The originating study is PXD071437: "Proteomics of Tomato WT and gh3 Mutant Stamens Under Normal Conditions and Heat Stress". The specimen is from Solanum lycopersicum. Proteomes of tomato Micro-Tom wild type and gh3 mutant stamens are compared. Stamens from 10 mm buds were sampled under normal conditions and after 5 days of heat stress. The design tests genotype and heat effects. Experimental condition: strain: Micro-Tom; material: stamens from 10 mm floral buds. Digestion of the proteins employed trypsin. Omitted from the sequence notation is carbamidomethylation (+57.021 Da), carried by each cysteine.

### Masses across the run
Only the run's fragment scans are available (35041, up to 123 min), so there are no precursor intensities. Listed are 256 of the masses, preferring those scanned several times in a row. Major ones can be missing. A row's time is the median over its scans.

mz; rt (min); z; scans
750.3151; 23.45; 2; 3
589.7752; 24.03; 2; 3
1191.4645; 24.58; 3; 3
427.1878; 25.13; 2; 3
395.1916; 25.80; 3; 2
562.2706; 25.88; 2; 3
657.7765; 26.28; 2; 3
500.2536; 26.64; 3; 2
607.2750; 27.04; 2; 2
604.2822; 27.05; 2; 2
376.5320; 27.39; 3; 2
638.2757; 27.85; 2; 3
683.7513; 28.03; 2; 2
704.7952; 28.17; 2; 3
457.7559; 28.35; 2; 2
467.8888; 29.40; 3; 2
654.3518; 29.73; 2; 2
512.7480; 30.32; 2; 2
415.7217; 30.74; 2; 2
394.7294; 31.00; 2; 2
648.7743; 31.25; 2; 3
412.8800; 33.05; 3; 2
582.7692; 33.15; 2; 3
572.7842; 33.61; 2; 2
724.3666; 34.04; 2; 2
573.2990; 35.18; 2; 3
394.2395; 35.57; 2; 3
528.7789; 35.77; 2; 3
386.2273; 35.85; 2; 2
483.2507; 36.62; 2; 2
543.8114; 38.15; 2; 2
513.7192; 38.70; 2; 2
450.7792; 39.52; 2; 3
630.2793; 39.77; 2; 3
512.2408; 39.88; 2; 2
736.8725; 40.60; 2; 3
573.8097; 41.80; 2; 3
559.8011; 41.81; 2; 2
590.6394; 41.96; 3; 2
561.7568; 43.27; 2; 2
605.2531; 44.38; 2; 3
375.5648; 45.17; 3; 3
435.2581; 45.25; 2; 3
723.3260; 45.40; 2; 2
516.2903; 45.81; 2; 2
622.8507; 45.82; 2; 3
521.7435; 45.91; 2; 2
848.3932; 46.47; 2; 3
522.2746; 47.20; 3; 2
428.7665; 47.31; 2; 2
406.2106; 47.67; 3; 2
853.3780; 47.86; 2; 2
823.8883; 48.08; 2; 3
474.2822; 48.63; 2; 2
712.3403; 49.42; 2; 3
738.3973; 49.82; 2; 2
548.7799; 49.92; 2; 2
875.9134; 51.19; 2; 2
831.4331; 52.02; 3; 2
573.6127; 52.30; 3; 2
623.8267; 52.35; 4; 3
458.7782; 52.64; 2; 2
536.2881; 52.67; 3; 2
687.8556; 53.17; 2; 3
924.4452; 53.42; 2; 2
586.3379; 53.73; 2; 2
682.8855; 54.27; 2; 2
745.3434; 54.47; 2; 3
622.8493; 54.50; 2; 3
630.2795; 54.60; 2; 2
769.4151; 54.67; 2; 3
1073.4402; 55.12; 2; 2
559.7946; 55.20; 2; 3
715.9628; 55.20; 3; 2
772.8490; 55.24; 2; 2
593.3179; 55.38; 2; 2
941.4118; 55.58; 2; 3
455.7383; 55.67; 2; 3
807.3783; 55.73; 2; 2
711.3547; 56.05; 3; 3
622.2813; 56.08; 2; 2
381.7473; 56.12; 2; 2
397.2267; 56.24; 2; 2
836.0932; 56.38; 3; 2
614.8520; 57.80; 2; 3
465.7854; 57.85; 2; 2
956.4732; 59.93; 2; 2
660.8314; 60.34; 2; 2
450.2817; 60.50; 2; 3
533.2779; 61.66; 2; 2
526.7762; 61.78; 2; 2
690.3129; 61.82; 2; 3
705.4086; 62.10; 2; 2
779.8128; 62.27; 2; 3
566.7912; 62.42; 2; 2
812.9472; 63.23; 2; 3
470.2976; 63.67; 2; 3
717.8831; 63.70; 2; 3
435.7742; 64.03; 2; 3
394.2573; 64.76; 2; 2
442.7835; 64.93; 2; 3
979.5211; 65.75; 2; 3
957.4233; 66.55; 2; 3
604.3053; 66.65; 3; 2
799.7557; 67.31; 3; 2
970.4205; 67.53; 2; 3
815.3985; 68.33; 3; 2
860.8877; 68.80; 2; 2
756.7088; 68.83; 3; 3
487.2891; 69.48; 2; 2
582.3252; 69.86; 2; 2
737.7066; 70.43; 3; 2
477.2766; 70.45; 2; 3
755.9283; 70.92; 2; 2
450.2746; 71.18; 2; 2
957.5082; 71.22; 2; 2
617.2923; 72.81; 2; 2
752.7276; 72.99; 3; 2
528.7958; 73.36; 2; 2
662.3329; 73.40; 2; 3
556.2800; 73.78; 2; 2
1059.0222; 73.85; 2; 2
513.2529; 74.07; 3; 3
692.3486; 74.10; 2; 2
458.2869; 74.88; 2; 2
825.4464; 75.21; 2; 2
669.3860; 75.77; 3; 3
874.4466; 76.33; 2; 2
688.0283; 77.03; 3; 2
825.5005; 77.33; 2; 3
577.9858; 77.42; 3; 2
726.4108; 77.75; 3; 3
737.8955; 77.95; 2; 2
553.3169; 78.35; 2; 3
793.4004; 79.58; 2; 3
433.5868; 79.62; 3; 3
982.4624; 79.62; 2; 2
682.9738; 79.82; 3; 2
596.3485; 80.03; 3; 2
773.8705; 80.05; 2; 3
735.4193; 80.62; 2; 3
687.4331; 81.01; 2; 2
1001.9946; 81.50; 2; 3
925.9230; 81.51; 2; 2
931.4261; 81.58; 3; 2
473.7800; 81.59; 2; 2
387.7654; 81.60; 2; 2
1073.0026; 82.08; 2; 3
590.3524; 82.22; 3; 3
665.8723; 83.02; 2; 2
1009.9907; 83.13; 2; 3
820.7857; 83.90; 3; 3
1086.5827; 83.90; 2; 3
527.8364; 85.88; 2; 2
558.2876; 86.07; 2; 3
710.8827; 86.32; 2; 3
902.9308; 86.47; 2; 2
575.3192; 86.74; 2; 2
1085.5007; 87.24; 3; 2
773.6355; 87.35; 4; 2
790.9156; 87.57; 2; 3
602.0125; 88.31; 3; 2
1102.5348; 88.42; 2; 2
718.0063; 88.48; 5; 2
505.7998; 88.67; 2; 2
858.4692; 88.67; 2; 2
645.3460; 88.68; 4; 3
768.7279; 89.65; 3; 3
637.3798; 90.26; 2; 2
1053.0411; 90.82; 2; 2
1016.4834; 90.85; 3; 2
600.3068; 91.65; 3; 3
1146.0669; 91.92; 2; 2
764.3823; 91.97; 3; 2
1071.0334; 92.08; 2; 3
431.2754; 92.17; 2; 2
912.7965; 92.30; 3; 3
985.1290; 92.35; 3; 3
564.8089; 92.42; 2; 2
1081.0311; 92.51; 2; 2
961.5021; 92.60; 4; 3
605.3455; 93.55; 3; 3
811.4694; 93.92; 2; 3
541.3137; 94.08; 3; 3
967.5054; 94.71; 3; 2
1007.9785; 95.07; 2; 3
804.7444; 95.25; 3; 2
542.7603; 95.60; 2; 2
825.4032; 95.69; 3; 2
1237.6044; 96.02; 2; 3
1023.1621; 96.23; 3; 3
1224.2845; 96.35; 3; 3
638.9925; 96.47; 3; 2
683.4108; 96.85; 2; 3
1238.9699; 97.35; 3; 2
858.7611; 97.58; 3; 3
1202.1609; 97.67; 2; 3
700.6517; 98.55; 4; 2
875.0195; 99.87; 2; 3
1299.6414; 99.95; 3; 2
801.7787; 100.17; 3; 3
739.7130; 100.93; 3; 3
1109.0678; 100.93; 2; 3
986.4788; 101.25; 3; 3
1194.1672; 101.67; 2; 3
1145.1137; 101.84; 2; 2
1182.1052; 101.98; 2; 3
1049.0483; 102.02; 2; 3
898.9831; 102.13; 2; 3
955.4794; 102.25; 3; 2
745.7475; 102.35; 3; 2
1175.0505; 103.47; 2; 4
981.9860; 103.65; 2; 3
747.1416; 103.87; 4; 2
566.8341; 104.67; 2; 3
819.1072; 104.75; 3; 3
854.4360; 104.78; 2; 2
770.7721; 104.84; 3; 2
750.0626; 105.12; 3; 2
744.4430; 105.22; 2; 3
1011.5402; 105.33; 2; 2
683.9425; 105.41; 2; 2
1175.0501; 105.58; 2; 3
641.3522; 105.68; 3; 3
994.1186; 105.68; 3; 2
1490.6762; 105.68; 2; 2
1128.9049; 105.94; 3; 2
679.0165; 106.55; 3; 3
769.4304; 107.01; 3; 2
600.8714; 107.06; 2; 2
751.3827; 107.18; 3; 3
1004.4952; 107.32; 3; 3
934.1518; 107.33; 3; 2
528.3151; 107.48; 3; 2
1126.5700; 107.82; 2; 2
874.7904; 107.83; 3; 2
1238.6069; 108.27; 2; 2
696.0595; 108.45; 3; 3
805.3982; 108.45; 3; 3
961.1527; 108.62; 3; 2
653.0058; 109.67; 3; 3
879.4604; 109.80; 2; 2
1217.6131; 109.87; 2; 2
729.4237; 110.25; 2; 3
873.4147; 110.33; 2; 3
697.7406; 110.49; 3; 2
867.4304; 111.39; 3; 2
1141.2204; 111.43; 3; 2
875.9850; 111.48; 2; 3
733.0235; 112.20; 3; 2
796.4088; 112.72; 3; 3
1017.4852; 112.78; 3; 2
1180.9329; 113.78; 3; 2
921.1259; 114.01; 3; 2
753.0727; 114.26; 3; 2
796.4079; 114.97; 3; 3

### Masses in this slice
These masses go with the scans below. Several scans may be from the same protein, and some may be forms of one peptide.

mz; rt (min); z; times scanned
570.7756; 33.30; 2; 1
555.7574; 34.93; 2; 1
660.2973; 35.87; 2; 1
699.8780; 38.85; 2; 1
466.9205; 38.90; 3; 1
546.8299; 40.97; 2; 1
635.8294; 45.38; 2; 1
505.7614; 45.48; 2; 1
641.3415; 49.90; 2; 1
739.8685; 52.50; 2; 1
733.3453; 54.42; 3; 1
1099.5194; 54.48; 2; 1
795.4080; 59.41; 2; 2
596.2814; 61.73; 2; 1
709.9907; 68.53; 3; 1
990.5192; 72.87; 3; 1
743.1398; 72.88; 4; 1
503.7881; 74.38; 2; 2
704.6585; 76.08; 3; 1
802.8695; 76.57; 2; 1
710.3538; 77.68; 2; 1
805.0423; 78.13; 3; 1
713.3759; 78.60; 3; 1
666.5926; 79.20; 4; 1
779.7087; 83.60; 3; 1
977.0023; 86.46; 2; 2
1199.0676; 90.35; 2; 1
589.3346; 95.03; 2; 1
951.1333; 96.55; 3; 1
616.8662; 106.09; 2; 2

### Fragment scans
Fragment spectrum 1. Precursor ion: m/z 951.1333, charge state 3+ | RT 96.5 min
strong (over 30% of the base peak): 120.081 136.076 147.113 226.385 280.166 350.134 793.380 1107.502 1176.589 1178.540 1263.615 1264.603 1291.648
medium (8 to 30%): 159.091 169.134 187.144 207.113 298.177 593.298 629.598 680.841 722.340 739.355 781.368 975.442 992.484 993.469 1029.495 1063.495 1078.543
Leading candidate: SFDILDKEDLSPVTIADQAAEESMVK (probable)
Source protein: Histidinol-phosphatase (A0A3Q7ETK0)
Marked peaks: 147.113 y1; 593.298 y5; 722.340 y6; 793.380 y7; 992.484 y9; 1107.502 y10; 1178.540 y11; 350.134 b3; 1063.495 b9; 1176.589 b10; 1263.615 b11; 680.841 b12^2; 975.442 y9-NH3; 207.113 a2; 280.166 internal LSP-H2O; 298.177 internal LSP; 120.081 imm. F

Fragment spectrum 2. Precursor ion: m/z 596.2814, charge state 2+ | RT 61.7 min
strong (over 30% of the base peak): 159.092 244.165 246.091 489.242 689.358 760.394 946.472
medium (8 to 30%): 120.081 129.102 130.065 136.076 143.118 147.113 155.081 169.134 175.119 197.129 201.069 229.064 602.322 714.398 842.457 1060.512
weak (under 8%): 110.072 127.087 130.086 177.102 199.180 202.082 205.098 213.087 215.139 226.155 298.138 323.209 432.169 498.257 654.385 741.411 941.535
Leading candidate: MNWASLGAGER (secure)
Source protein: RRM domain-containing protein (A0A3Q7HFB7)
Marked peaks: 175.119 y1; 489.242 y5; 602.322 y6; 689.358 y7; 760.394 y8; 946.472 y9; 1060.512 y10; 246.091 b2; 432.169 b3; 229.064 b2-NH3; 159.092 imm. W

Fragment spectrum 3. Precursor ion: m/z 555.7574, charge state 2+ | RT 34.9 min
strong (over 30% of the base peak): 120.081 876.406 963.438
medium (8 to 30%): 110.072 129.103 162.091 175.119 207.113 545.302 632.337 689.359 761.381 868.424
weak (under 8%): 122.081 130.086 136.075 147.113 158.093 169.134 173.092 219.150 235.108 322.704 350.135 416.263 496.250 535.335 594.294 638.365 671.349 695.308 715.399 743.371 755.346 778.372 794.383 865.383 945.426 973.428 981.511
Leading candidate: FSDESEQLR (secure)
Source protein: RRM domain-containing protein (A0A3Q7HFB7)
Marked peaks: 175.119 y1; 416.263 y3; 545.302 y4; 632.337 y5; 761.381 y6; 876.406 y7; 963.438 y8; 235.108 b2; 350.135 b3; 158.093 y1-NH3; 743.371 y6-H2O; 945.426 y8-H2O; 207.113 a2; 120.081 imm. F

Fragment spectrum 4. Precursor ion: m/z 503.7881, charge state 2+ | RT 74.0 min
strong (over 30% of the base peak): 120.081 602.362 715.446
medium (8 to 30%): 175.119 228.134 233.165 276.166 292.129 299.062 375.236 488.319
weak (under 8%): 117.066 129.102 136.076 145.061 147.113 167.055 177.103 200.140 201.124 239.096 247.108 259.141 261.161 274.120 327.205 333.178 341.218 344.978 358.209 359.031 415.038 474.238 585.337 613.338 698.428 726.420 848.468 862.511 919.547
Leading candidate: SGFLNLVTR (secure)
Source protein: UTP--glucose-1-phosphate uridylyltransferase (A0A3Q7GKC8)
Marked peaks: 175.119 y1; 276.166 y2; 375.236 y3; 488.319 y4; 602.362 y5; 715.446 y6; 862.511 y7; 145.061 b2; 292.129 b3; 259.141 y2-NH3; 358.209 y3-NH3; 585.337 y5-NH3; 274.120 b3-H2O; 117.066 a2; 200.140 internal LN-CO; 201.124 internal VT; 228.134 internal LN; 233.165 internal FL-CO; 261.161 internal FL; 327.205 internal NLV; 341.218 internal LNL; 120.081 imm. F

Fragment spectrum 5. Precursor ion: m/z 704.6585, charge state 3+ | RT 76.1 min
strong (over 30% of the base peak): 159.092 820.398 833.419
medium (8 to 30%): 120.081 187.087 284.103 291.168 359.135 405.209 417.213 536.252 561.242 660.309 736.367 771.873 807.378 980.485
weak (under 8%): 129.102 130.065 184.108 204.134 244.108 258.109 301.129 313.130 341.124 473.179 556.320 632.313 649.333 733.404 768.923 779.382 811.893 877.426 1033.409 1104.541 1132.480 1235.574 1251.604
Leading candidate: DGWNPPGHGDVFPSLMNSGK (secure)
Source protein: UTP--glucose-1-phosphate uridylyltransferase (A0A3Q7GKC8)
Marked peaks: 204.134 y2; 291.168 y3; 405.209 y4; 536.252 y5; 649.333 y6; 736.367 y7; 833.419 y8; 417.213 y8^2; 980.485 y9; 1251.604 y12; 771.873 y15^2; 820.398 y16^2; 877.426 y17^2; 359.135 b3; 473.179 b4; 1033.409 b10; 1132.480 b11; 129.102 y1-H2O; 632.313 y6-NH3; 341.124 b3-H2O; 244.108 internal GW; 301.129 internal WN; 561.242 internal PPGHGD; 120.081 imm. F; 159.092 imm. W

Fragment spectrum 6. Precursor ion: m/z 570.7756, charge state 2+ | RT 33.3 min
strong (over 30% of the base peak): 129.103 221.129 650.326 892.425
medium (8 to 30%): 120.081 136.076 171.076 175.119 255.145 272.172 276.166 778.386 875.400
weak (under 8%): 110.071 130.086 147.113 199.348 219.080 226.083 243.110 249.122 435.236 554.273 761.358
Leading candidate: TFNQSQYPR (secure)
Source protein: UTP--glucose-1-phosphate uridylyltransferase (A0A3Q7GKC8)
Marked peaks: 175.119 y1; 272.172 y2; 435.236 y3; 650.326 y5; 778.386 y6; 892.425 y7; 249.122 b2; 255.145 y2-NH3; 761.358 y6-NH3; 875.400 y7-NH3; 221.129 a2; 243.110 internal NQ; 120.081 imm. F; 136.076 imm. Y

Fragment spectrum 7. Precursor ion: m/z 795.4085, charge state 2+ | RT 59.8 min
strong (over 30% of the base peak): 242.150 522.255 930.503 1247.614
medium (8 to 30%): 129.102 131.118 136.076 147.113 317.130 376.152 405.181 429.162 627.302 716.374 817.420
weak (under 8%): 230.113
Leading candidate: IQTPTDDVVVPYDK (probable)
Source protein: UTP--glucose-1-phosphate uridylyltransferase (A0A3Q7GKC8)
Marked peaks: 147.113 y1; 522.255 y4; 1247.614 y11; 242.150 b2; 129.102 y1-H2O; 230.113 internal QT; 376.152 internal PYD; 429.162 internal PTDD; 627.302 internal PTDDVV; 136.076 imm. Y

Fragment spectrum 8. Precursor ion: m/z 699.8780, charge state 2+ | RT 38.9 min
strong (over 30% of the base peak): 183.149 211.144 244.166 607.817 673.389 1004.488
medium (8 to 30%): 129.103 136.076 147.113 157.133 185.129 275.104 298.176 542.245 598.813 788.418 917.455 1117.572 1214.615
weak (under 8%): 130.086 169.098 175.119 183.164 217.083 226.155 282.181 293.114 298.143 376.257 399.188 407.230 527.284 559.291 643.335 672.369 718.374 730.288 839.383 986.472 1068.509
Leading candidate: LAPLSEDPAETKK (secure)
Source protein: UTP--glucose-1-phosphate uridylyltransferase (A0A3Q7GKC8)
Marked peaks: 147.113 y1; 376.257 y3; 673.389 y6; 788.418 y7; 917.455 y8; 1004.488 y9; 1117.572 y10; 559.291 y10^2; 1214.615 y11; 607.817 y11^2; 643.335 y12^2; 185.129 b2; 282.181 b3; 129.103 y1-H2O; 130.086 y1-NH3; 986.472 y9-H2O; 598.813 y11-H2O^2; 157.133 a2; 169.098 internal AP; 183.149 internal PL-CO; 211.144 internal PL; 217.083 internal SE; 298.143 internal PAE; 298.176 internal PLS; 399.188 internal PAET; 527.284 internal PAETK; 542.245 internal PLSED

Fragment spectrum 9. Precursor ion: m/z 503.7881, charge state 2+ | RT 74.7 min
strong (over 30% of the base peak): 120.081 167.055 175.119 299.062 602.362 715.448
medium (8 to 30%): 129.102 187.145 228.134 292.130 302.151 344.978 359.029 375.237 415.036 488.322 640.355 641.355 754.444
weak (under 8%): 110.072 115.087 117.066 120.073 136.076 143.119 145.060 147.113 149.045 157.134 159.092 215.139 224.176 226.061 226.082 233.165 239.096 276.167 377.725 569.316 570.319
Same precursor as scan 4. Recurring here: scan 4's b2, b3, y1, y2, y3, y4, y5 and y6.
Leading candidate: SGFLNLVTR (secure)
Source protein: UTP--glucose-1-phosphate uridylyltransferase (A0A3Q7GKC8)
Marked peaks: 175.119 y1; 276.167 y2; 375.237 y3; 488.322 y4; 602.362 y5; 715.448 y6; 145.060 b2; 292.130 b3; 117.066 a2; 228.134 internal LN; 120.081 imm. F

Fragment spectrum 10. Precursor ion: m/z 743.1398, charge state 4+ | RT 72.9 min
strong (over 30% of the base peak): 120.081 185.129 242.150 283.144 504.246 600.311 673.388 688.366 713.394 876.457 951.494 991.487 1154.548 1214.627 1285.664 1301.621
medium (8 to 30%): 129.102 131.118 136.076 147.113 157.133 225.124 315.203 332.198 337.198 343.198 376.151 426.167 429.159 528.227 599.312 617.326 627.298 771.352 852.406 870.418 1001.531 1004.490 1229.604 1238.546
Against scan 8, this peptide measures about 1570.79 Da heavier. Recurring here: scan 8's y1, y6, y9 and y11.
Leading candidate: IQTPTDDVVVPYDKLAPLSEDPAETKK (probable)
Source protein: UTP--glucose-1-phosphate uridylyltransferase (A0A3Q7GKC8)
Marked peaks: 147.113 y1; 673.388 y6; 337.198 y6^2; 1004.490 y9; 1214.627 y11; 1285.664 y12; 951.494 y17^2; 876.457 y24^3; 242.150 b2; 343.198 b3; 771.352 b7; 870.418 b8; 129.102 y1-H2O; 225.124 b2-NH3; 852.406 b8-H2O; 315.203 a3; 376.151 internal PYD; 429.159 internal PTDD; 504.246 internal PYDK; 528.227 internal PTDDV; 617.326 internal PYDKL; 627.298 internal PTDDVV; 688.366 internal PYDKLA; 136.076 imm. Y
Probably mixed in: LAFYDYIGNNPAK, charge 2, m/z 743.37; its peaks: 185.129 b2; 332.198 b3; 600.311 y6; 713.394 y7; 991.487 y9; 1154.548 y10; 1301.621 y11

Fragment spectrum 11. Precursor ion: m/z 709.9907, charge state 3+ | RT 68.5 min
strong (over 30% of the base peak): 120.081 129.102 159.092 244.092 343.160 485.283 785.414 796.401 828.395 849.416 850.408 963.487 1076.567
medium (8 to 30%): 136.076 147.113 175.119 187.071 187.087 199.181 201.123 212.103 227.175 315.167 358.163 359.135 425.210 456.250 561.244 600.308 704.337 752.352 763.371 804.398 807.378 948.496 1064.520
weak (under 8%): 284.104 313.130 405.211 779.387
Compared with scan 5, this peptide measures about 16.00 Da heavier. Shared peaks include that scan's b3 and y4. Shifted by that mass, divided by the ion's charge: scan 5's y7 to 752.352, y8 to 849.416, y8^2 to 425.210, y16^2 to 828.395.
Leading candidate: DGWNPPGHGDVFPSLM[+15.9949]NSGK (probable)
Source protein: UTP--glucose-1-phosphate uridylyltransferase (A0A3Q7GKC8)
Marked peaks: 147.113 y1; 405.211 y4; 752.352 y7; 849.416 y8; 425.210 y8^2; 828.395 y16^2; 359.135 b3; 129.102 y1-H2O; 785.414 y8-CH4SO; 796.401 y16-CH4SO^2; 561.244 internal PPGHGD; 120.081 imm. F; 159.092 imm. W
Probably mixed in: DAGVLLSYDPNVR, charge 2, m/z 709.87; its peaks: 175.119 y1; 187.071 b2; 244.092 b3; 343.160 b4; 485.283 y4; 600.308 y5; 763.371 y6; 850.408 y7; 963.487 y8; 1076.567 y9

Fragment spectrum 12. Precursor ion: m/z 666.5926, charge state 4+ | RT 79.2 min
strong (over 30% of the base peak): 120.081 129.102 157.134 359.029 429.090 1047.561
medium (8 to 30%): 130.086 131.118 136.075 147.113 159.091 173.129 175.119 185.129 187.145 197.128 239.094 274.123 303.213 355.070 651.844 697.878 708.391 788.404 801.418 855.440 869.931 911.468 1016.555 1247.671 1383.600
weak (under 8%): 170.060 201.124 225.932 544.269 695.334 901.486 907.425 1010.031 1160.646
Leading candidate: ICEDKPVLADQFSIFVTRPNGEK (probable)
Source protein: Non-lysosomal glucosylceramidase (LOC101261555, A0A3Q7ERA4)
Marked peaks: 147.113 y1; 544.269 y5; 801.418 y7; 1047.561 y9; 1160.646 y10; 1247.671 y11; 697.878 y12^2; 911.468 y16^2; 274.123 b2; 129.102 y1-H2O; 130.086 y1-NH3; 120.081 imm. F

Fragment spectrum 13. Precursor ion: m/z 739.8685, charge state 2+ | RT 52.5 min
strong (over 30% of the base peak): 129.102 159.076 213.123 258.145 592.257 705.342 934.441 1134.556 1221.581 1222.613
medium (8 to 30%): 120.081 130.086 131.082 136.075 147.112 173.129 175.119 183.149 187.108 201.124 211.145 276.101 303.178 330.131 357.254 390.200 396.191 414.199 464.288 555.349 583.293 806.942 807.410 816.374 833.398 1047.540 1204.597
Leading candidate: SAVSSLTQISDNEK (secure)
Source protein: UTP--glucose-1-phosphate uridylyltransferase (A0A3Q7GKC8)
Marked peaks: 147.112 y1; 390.200 y3; 592.257 y5; 705.342 y6; 833.398 y7; 934.441 y8; 1047.540 y9; 1134.556 y10; 1221.581 y11; 159.076 b2; 258.145 b3; 129.102 y1-H2O; 130.086 y1-NH3; 816.374 y7-NH3; 414.199 b5-H2O; 131.082 a2; 173.129 internal SL-CO; 187.108 internal VS; 201.124 internal SL

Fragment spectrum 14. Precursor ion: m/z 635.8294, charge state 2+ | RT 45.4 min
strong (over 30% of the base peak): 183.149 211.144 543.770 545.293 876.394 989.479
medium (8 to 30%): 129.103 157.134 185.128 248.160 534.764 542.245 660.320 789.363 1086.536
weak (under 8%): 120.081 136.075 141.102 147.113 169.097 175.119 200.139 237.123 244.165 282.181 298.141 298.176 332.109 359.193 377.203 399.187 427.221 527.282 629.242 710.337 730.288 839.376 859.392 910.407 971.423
Compared with scan 8, the neutral mass is about 128.10 Da lighter. Recurring here: that scan's b2, b3 and y1. Moved by the same mass: that scan's y3 to 248.160 (y2 here), y6 to 545.293 (y5 here), y7 to 660.320 (y6 here), y8 to 789.363 (y7 here), y9 to 876.394 (y8 here).
Leading candidate: LAPLSEDPAETK (secure)
Source protein: UTP--glucose-1-phosphate uridylyltransferase (A0A3Q7GKC8)
Marked peaks: 147.113 y1; 248.160 y2; 377.203 y3; 545.293 y5; 660.320 y6; 789.363 y7; 876.394 y8; 989.479 y9; 1086.536 y10; 543.770 y10^2; 185.128 b2; 282.181 b3; 129.103 y1-H2O; 359.193 y3-H2O; 527.282 y5-H2O; 534.764 y10-H2O^2; 157.134 a2; 141.102 internal AP-CO; 169.097 internal AP; 183.149 internal PL-CO; 211.144 internal PL; 298.141 internal PAE; 298.176 internal PLS; 332.109 internal SED; 399.187 internal PAET; 427.221 internal PLSE; 542.245 internal PLSED

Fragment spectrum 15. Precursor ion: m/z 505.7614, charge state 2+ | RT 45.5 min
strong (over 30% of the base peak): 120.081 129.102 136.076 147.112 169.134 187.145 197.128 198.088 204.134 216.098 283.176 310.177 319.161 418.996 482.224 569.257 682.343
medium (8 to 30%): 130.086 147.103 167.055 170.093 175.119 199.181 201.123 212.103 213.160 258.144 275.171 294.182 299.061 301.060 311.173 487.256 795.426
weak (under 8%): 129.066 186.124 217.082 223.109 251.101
Leading candidate: GGTLISYDGK (secure)
Source protein: UTP--glucose-1-phosphate uridylyltransferase (A0A3Q7GKC8)
Marked peaks: 147.112 y1; 204.134 y2; 319.161 y3; 482.224 y4; 569.257 y5; 682.343 y6; 795.426 y7; 216.098 b3; 129.102 y1-H2O; 130.086 y1-NH3; 186.124 y2-H2O; 198.088 b3-H2O; 311.173 b4-H2O; 201.123 internal IS; 223.109 internal SY-CO; 251.101 internal SY; 136.076 imm. Y

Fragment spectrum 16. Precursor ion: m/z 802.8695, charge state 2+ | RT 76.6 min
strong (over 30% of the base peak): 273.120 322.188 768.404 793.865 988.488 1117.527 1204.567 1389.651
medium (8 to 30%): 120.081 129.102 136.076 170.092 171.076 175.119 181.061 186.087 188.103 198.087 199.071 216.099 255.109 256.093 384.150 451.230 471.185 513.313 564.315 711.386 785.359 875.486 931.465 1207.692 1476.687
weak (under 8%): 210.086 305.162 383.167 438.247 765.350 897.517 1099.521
Leading candidate: QSGQSEGYGFLEFR (secure)
Source protein: RRM domain-containing protein (A0A3Q7HFB7)
Marked peaks: 175.119 y1; 322.188 y2; 451.230 y3; 564.315 y4; 711.386 y5; 768.404 y6; 931.465 y7; 988.488 y8; 1117.527 y9; 1204.567 y10; 1389.651 y12; 1476.687 y13; 216.099 b2; 273.120 b3; 305.162 y2-NH3; 1099.521 y9-H2O; 198.087 b2-H2O; 199.071 b2-NH3; 255.109 b3-H2O; 256.093 b3-NH3; 383.167 b4-H2O; 384.150 b4-NH3; 471.185 b5-NH3; 188.103 a2; 793.865 prec-H2O^2; 186.087 internal GQ; 120.081 imm. F; 136.076 imm. Y

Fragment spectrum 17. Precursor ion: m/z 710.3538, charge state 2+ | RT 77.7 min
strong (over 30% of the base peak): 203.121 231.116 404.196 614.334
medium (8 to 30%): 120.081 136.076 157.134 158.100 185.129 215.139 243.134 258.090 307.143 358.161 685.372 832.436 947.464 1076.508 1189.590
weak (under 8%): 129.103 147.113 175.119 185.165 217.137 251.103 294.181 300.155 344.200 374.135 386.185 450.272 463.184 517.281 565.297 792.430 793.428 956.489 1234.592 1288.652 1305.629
Leading candidate: MVIEDFAPLPCK (secure)
Source protein: UTP--glucose-1-phosphate uridylyltransferase (A0A3Q7GKC8)
Marked peaks: 147.113 y1; 307.143 y2; 404.196 y3; 517.281 y4; 614.334 y5; 685.372 y6; 832.436 y7; 947.464 y8; 1076.508 y9; 1189.590 y10; 1288.652 y11; 231.116 b2; 344.200 b3; 129.103 y1-H2O; 386.185 y3-H2O; 203.121 a2; 215.139 internal IE-CO; 243.134 internal IE; 258.090 internal PC; 358.161 internal IED; 463.184 internal EDFA; 120.081 imm. F

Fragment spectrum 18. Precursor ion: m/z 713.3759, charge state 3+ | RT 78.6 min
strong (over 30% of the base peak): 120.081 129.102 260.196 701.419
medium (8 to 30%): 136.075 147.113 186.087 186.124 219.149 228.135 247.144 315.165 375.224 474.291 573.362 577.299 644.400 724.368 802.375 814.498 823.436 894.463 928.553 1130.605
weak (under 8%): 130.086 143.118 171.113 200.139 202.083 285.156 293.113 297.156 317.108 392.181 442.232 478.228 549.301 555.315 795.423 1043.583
Leading candidate: GKEYVFVANSDNLGAVVDLK (secure)
Source protein: UTP--glucose-1-phosphate uridylyltransferase (A0A3Q7GKC8)
Marked peaks: 147.113 y1; 260.196 y2; 375.224 y3; 474.291 y4; 573.362 y5; 644.400 y6; 701.419 y7; 814.498 y8; 928.553 y9; 1043.583 y10; 1130.605 y11; 186.124 b2; 315.165 b3; 478.228 b4; 577.299 b5; 724.368 b6; 823.436 b7; 894.463 b8; 129.102 y1-H2O; 130.086 y1-NH3; 297.156 b3-H2O; 549.301 a5; 143.118 internal VA-CO; 171.113 internal VA; 186.087 internal AN; 200.139 internal NL-CO; 202.083 internal NS; 219.149 internal VF-CO; 228.135 internal NL; 247.144 internal VF; 285.156 internal VAN; 293.113 internal EY; 317.108 internal NSD; 392.181 internal EYV; 120.081 imm. F; 136.075 imm. Y

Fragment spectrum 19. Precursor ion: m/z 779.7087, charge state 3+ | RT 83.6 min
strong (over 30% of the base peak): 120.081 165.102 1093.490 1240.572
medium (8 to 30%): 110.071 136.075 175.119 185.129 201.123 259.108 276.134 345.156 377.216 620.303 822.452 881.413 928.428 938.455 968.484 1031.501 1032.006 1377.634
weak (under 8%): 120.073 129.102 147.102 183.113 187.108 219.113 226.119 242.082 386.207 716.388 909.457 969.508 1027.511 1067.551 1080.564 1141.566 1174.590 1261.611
Leading candidate: FQSVGNITLHFPDNFGADTTR (probable)
Source protein: PITH domain-containing protein (A0A3Q7HQI3)
Marked peaks: 175.119 y1; 377.216 y3; 620.303 y6; 881.413 y8; 1093.490 y10; 1240.572 y11; 1377.634 y12; 938.455 y17^2; 276.134 b2; 1031.501 b19^2; 259.108 b2-NH3; 345.156 b3-H2O; 1080.564 b10-NH3; 187.108 internal SV; 386.207 internal GNIT; 110.071 imm. H; 120.081 imm. F; 1032.006 b19^2 M+1

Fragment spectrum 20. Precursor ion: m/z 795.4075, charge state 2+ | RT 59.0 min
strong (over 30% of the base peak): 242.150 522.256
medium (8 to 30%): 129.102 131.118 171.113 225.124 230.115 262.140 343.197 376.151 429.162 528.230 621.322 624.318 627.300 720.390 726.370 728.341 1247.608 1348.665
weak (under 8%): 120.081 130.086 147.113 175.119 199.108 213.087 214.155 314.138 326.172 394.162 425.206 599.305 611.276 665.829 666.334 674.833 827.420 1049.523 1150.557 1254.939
The same precursor as scan 7. Recurring here: that scan's b2, y1, y4 and y11.
Leading candidate: IQTPTDDVVVPYDK (secure)
Source protein: UTP--glucose-1-phosphate uridylyltransferase (A0A3Q7GKC8)
Marked peaks: 147.113 y1; 262.140 y2; 425.206 y3; 522.256 y4; 621.322 y5; 720.390 y6; 1049.523 y9; 1150.557 y10; 1247.608 y11; 624.318 y11^2; 1348.665 y12; 674.833 y12^2; 242.150 b2; 343.197 b3; 129.102 y1-H2O; 130.086 y1-NH3; 665.829 y12-H2O^2; 666.334 y12-NH3^2; 225.124 b2-NH3; 326.172 b3-NH3; 214.155 a2; 171.113 internal TP-CO; 199.108 internal TP; 230.115 internal QT; 314.138 internal PTD; 376.151 internal PYD; 429.162 internal PTDD; 528.230 internal PTDDV; 627.300 internal PTDDVV

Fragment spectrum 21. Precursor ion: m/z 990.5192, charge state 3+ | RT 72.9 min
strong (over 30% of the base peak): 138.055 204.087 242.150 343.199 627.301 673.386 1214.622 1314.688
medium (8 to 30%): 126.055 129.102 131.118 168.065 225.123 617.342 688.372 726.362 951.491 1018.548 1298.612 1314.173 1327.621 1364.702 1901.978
The same neutral mass as scan 10, in a different charge state and at about the same time. Recurring here: that scan's b2, b3, y6, y11 and y17^2.
Leading candidate: IQTPTDDVVVPYDKLAPLSEDPAETKK (uncertain)
Source protein: UTP--glucose-1-phosphate uridylyltransferase (A0A3Q7GKC8), if the peptide is right
Marked peaks: 673.386 y6; 1214.622 y11; 1901.978 y17; 951.491 y17^2; 1314.173 y24^2; 1364.702 y25^2; 242.150 b2; 343.199 b3; 129.102 y1-H2O; 225.123 b2-NH3; 627.301 internal PTDDVV

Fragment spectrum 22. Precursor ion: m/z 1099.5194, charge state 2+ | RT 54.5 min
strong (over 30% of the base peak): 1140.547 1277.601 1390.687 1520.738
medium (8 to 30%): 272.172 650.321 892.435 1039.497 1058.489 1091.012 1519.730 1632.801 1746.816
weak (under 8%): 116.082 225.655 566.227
Relative to scan 6, the neutral mass is about 1057.49 Da heavier. Shared peaks include scan 6's y2, y5 and y7.
Leading candidate: YSNSNIEIHTFNQSQYPR (secure)
Source protein: UTP--glucose-1-phosphate uridylyltransferase (A0A3Q7GKC8)
Marked peaks: 272.172 y2; 650.321 y5; 892.435 y7; 1039.497 y8; 1140.547 y9; 1277.601 y10; 1390.687 y11; 1519.730 y12; 1632.801 y13; 566.227 b5; 1058.489 b9; 1091.012 prec-NH3^2; 1520.738 y12 M+1

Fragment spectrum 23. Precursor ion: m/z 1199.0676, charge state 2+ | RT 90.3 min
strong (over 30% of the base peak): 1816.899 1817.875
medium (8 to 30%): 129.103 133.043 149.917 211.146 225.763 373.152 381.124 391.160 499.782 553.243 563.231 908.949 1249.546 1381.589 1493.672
Leading candidate: YGCTVPLLLMNSFNTHDDTAK (uncertain)
Source protein: UTP--glucose-1-phosphate uridylyltransferase (A0A3Q7GKC8), if the peptide is right
Marked peaks: 1249.546 y11; 1493.672 y13; 1816.899 y16; 908.949 y16^2; 381.124 b3; 129.103 y1-H2O; 563.231 b5-H2O; 211.146 internal PL; 133.043 imm. C(cam)

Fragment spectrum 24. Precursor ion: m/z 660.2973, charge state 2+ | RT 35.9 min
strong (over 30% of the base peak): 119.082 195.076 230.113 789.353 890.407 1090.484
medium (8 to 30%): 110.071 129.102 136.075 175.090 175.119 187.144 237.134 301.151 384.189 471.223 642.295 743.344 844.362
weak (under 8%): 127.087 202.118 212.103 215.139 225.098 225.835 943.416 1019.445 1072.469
Leading candidate: TQAETGGGFSHVE (secure)
Source protein: PITH domain-containing protein (A0A3Q7HQI3)
Marked peaks: 384.189 y3; 471.223 y4; 789.353 y8; 890.407 y9; 1019.445 y10; 1090.484 y11; 230.113 b2; 301.151 b3; 1072.469 y11-H2O; 212.103 b2-H2O; 202.118 a2; 225.098 internal SH; 237.134 internal HV; 110.071 imm. H

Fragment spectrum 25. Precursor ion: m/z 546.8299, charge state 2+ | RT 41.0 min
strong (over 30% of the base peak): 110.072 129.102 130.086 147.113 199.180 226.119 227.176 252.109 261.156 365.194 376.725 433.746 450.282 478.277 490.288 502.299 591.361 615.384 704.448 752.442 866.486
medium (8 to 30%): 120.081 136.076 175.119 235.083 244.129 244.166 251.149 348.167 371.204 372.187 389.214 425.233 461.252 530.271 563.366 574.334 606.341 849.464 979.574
Leading candidate: ILNHLIQNK (secure)
Source protein: UTP--glucose-1-phosphate uridylyltransferase (A0A3Q7GKC8)
Marked peaks: 147.113 y1; 261.156 y2; 389.214 y3; 502.299 y4; 615.384 y5; 752.442 y6; 376.725 y6^2; 866.486 y7; 433.746 y7^2; 979.574 y8; 490.288 y8^2; 227.176 b2; 478.277 b4; 591.361 b5; 704.448 b6; 129.102 y1-H2O; 130.086 y1-NH3; 244.129 y2-NH3; 371.204 y3-H2O; 372.187 y3-NH3; 849.464 y7-NH3; 425.233 y7-NH3^2; 461.252 b4-NH3; 574.334 b5-NH3; 199.180 a2; 450.282 a4; 563.366 a5; 251.149 internal HL; 252.109 internal NH; 365.194 internal LNH; 110.072 imm. H

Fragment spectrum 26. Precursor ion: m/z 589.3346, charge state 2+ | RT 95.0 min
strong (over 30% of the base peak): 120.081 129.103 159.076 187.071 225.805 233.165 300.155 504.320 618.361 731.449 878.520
Leading candidate: DALFINPFIK (secure)
Source protein: Non-lysosomal glucosylceramidase (LOC101261555, A0A3Q7ERA4)
Marked peaks: 504.320 y4; 618.361 y5; 731.449 y6; 878.520 y7; 187.071 b2; 300.155 b3; 129.103 y1-H2O; 159.076 a2; 120.081 imm. F

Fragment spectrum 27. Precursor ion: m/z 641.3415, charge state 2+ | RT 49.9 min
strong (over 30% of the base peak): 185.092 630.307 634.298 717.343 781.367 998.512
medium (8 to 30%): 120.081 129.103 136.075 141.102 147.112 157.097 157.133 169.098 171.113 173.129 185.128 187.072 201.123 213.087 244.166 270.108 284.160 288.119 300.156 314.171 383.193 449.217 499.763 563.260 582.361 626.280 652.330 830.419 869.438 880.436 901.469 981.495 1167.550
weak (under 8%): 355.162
Leading candidate: SPVPALSPADAEK (probable)
Source protein: UTP--glucose-1-phosphate uridylyltransferase (A0A3Q7GKC8)
Marked peaks: 147.112 y1; 630.307 y6; 717.343 y7; 830.419 y8; 901.469 y9; 998.512 y10; 499.763 y10^2; 185.092 b2; 284.160 b3; 129.103 y1-H2O; 981.495 y10-NH3; 157.097 a2; 141.102 internal PA-CO; 157.133 internal AL-CO; 169.098 internal PA; 173.129 internal LS-CO; 185.128 internal AL; 187.072 internal AD; 201.123 internal LS; 355.162 internal PADA

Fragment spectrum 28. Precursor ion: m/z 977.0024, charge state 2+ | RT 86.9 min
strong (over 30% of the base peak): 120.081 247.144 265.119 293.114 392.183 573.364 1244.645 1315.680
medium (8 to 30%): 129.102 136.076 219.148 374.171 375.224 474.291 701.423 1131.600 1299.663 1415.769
Relative to scan 18, the neutral mass is about 185.12 Da lighter. The peaks in common include that scan's y3, y4, y5 and y7. Moved by the same mass: scan 18's b4 to 293.114 (b2 here), b5 to 392.183 (b3 here).
Leading candidate: EYVFVANSDNLGAVVDLK (probable)
Source protein: UTP--glucose-1-phosphate uridylyltransferase (A0A3Q7GKC8)
Marked peaks: 375.224 y3; 474.291 y4; 573.364 y5; 701.423 y7; 1244.645 y12; 1315.680 y13; 293.114 b2; 392.183 b3; 129.102 y1-H2O; 374.171 b3-H2O; 265.119 a2; 219.148 internal VF-CO; 247.144 internal VF; 120.081 imm. F; 136.076 imm. Y

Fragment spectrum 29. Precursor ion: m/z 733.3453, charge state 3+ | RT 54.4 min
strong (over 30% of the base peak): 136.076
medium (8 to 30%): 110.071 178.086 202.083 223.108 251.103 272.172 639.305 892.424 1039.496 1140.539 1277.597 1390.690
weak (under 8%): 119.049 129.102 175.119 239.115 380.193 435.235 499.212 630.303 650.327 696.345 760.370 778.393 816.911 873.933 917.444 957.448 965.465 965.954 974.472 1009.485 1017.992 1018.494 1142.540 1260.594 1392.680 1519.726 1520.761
The same neutral mass as scan 22, in a different charge state and at about the same time. Recurring here: scan 22's y2, y5, y7, y8, y9, y10, y11 and y12.
Leading candidate: YSNSNIEIHTFNQSQYPR (secure)
Source protein: UTP--glucose-1-phosphate uridylyltransferase (A0A3Q7GKC8)
Marked peaks: 175.119 y1; 272.172 y2; 435.235 y3; 650.327 y5; 778.393 y6; 892.424 y7; 1039.496 y8; 1140.539 y9; 1277.597 y10; 639.305 y10^2; 1390.690 y11; 1519.726 y12; 760.370 y12^2; 816.911 y13^2; 873.933 y14^2; 917.444 y15^2; 974.472 y16^2; 1017.992 y17^2; 251.103 b2; 630.303 y10-H2O^2; 965.465 y16-H2O^2; 965.954 y16-NH3^2; 1009.485 y17-NH3^2; 223.108 a2; 202.083 internal SN; 239.115 internal HT; 380.193 internal EIH; 110.071 imm. H; 136.076 imm. Y; 1018.494 y17^2 M+1

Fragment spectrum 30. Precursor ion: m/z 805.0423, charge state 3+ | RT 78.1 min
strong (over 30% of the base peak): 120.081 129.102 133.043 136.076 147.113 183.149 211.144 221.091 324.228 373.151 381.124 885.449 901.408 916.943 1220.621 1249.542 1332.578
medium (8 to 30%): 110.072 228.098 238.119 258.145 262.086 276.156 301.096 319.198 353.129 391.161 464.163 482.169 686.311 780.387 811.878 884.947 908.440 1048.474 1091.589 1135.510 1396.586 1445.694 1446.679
Leading candidate: YGCTVPLLLM[+15.9949]NSFNTHDDTAK (secure)
Source protein: UTP--glucose-1-phosphate uridylyltransferase (A0A3Q7GKC8)
Marked peaks: 147.113 y1; 319.198 y3; 686.311 y6; 901.408 y8; 1048.474 y9; 1135.510 y10; 1249.542 y11; 1396.586 y12; 811.878 y14^2; 916.943 y16^2; 221.091 b2; 381.124 b3; 482.169 b4; 129.102 y1-H2O; 1332.578 y12-CH4SO; 884.947 y16-CH4SO^2; 908.440 y16-NH3^2; 464.163 b4-H2O; 353.129 a3; 183.149 internal PL-CO; 211.144 internal PL; 262.086 internal CT; 324.228 internal PLL; 110.072 imm. H; 120.081 imm. F; 133.043 imm. C(cam); 136.076 imm. Y; 885.449 y16-CH4SO^2 M+1

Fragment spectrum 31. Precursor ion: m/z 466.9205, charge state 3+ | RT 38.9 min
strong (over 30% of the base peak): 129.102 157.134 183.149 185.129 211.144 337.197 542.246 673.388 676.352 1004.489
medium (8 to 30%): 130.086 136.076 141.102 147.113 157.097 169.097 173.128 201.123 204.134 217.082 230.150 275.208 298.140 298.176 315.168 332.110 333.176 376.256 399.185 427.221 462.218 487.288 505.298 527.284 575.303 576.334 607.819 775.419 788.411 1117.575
Same neutral mass as scan 8, in a different charge state and at about the same time. Shared peaks include scan 8's b2, y1, y3, y6, y7, y9, y10 and y11^2.
Leading candidate: LAPLSEDPAETKK (secure)
Source protein: UTP--glucose-1-phosphate uridylyltransferase (A0A3Q7GKC8)
Marked peaks: 147.113 y1; 275.208 y2; 376.256 y3; 505.298 y4; 576.334 y5; 673.388 y6; 337.197 y6^2; 788.411 y7; 1004.489 y9; 1117.575 y10; 607.819 y11^2; 185.129 b2; 129.102 y1-H2O; 130.086 y1-NH3; 487.288 y4-H2O; 157.134 a2; 141.102 internal AP-CO; 169.097 internal AP; 173.128 internal LS-CO; 183.149 internal PL-CO; 201.123 internal LS; 211.144 internal PL; 217.082 internal SE; 230.150 internal TK; 298.140 internal PAE; 298.176 internal PLS; 332.110 internal SED; 399.185 internal PAET; 427.221 internal PLSE; 527.284 internal PAETK; 542.246 internal PLSED

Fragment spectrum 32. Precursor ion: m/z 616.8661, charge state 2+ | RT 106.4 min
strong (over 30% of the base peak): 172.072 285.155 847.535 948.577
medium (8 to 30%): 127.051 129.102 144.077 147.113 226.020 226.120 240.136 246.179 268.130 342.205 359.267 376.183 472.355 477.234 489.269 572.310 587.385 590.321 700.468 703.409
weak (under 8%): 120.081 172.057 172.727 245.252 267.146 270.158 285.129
Leading candidate: NGLTFLDLIVK (secure)
Source protein: UTP--glucose-1-phosphate uridylyltransferase (A0A3Q7GKC8)
Marked peaks: 147.113 y1; 246.179 y2; 359.267 y3; 472.355 y4; 587.385 y5; 700.468 y6; 847.535 y7; 948.577 y8; 172.072 b2; 285.155 b3; 129.102 y1-H2O; 267.146 b3-H2O; 268.130 b3-NH3; 144.077 a2; 342.205 internal LDL; 477.234 internal TFLD; 489.269 internal FLDL; 120.081 imm. F

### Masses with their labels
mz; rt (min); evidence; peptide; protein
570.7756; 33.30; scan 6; TFNQSQYPR; UTP--glucose-1-phosphate uridylyltransferase (A0A3Q7GKC8)
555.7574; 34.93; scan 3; FSDESEQLR; RRM domain-containing protein (A0A3Q7HFB7)
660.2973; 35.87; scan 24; TQAETGGGFSHVE; PITH domain-containing protein (A0A3Q7HQI3)
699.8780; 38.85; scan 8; LAPLSEDPAETKK; UTP--glucose-1-phosphate uridylyltransferase (A0A3Q7GKC8)
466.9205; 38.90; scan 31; LAPLSEDPAETKK; UTP--glucose-1-phosphate uridylyltransferase (A0A3Q7GKC8)
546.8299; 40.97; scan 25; ILNHLIQNK; UTP--glucose-1-phosphate uridylyltransferase (A0A3Q7GKC8)
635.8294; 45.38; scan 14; LAPLSEDPAETK; UTP--glucose-1-phosphate uridylyltransferase (A0A3Q7GKC8)
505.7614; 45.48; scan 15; GGTLISYDGK; UTP--glucose-1-phosphate uridylyltransferase (A0A3Q7GKC8)
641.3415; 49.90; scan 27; SPVPALSPADAEK; UTP--glucose-1-phosphate uridylyltransferase (A0A3Q7GKC8)
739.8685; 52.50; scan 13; SAVSSLTQISDNEK; UTP--glucose-1-phosphate uridylyltransferase (A0A3Q7GKC8)
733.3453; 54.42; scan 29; YSNSNIEIHTFNQSQYPR; UTP--glucose-1-phosphate uridylyltransferase (A0A3Q7GKC8)
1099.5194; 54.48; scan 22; YSNSNIEIHTFNQSQYPR; UTP--glucose-1-phosphate uridylyltransferase (A0A3Q7GKC8)
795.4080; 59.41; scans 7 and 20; IQTPTDDVVVPYDK; UTP--glucose-1-phosphate uridylyltransferase (A0A3Q7GKC8)
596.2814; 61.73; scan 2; MNWASLGAGER; RRM domain-containing protein (A0A3Q7HFB7)
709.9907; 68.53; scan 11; DGWNPPGHGDVFPSLM[+15.9949]NSGK; UTP--glucose-1-phosphate uridylyltransferase (A0A3Q7GKC8)
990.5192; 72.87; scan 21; IQTPTDDVVVPYDKLAPLSEDPAETKK (uncertain); UTP--glucose-1-phosphate uridylyltransferase (A0A3Q7GKC8), if the peptide is right
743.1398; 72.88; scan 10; IQTPTDDVVVPYDKLAPLSEDPAETKK; UTP--glucose-1-phosphate uridylyltransferase (A0A3Q7GKC8)
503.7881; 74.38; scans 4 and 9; SGFLNLVTR; UTP--glucose-1-phosphate uridylyltransferase (A0A3Q7GKC8)
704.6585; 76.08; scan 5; DGWNPPGHGDVFPSLMNSGK; UTP--glucose-1-phosphate uridylyltransferase (A0A3Q7GKC8)
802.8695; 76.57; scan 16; QSGQSEGYGFLEFR; RRM domain-containing protein (A0A3Q7HFB7)
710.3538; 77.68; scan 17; MVIEDFAPLPCK; UTP--glucose-1-phosphate uridylyltransferase (A0A3Q7GKC8)
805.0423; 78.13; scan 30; YGCTVPLLLM[+15.9949]NSFNTHDDTAK; UTP--glucose-1-phosphate uridylyltransferase (A0A3Q7GKC8)
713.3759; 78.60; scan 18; GKEYVFVANSDNLGAVVDLK; UTP--glucose-1-phosphate uridylyltransferase (A0A3Q7GKC8)
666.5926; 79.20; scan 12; ICEDKPVLADQFSIFVTRPNGEK; Non-lysosomal glucosylceramidase (A0A3Q7ERA4)
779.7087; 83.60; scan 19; FQSVGNITLHFPDNFGADTTR; PITH domain-containing protein (A0A3Q7HQI3)
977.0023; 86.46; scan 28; EYVFVANSDNLGAVVDLK; UTP--glucose-1-phosphate uridylyltransferase (A0A3Q7GKC8)
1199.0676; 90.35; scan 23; YGCTVPLLLMNSFNTHDDTAK (uncertain); UTP--glucose-1-phosphate uridylyltransferase (A0A3Q7GKC8), if the peptide is right
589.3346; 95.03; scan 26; DALFINPFIK; Non-lysosomal glucosylceramidase (A0A3Q7ERA4)
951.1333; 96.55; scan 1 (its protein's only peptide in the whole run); SFDILDKEDLSPVTIADQAAEESMVK; Histidinol-phosphatase (A0A3Q7ETK0) (rests on one peptide)
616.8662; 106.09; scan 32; NGLTFLDLIVK; UTP--glucose-1-phosphate uridylyltransferase (A0A3Q7GKC8)

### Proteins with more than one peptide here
- Scans 2, 3 and 16: 3 peptides of RRM domain-containing protein (A0A3Q7HFB7). These scans cover residues 117-130, 156-166 and 222-230 of its 449 residues.
- Scans 4, 5, 6, 7, 8, 9, 10, 11, 13, 14, 15, 17, 18, 20, 22, 25, 27, 28, 29, 30, 31 and 32: 17 peptides of UTP--glucose-1-phosphate uridylyltransferase (A0A3Q7GKC8). These scans cover residues 2-14, 20-42, 56-82, 113-123, 132-152, 157-186, 192-211, 219-247 and 264-273 of its 477 residues. Scans 21 and 23 may belong here too.
- Scans 12 and 26: 2 peptides of Non-lysosomal glucosylceramidase (LOC101261555, A0A3Q7ERA4). These scans cover residues 85-94 and 130-152 of its 954 residues.
- Scans 19 and 24: 2 peptides of PITH domain-containing protein (A0A3Q7HQI3). These scans cover residues 138-158 and 192-204 of its 204 residues.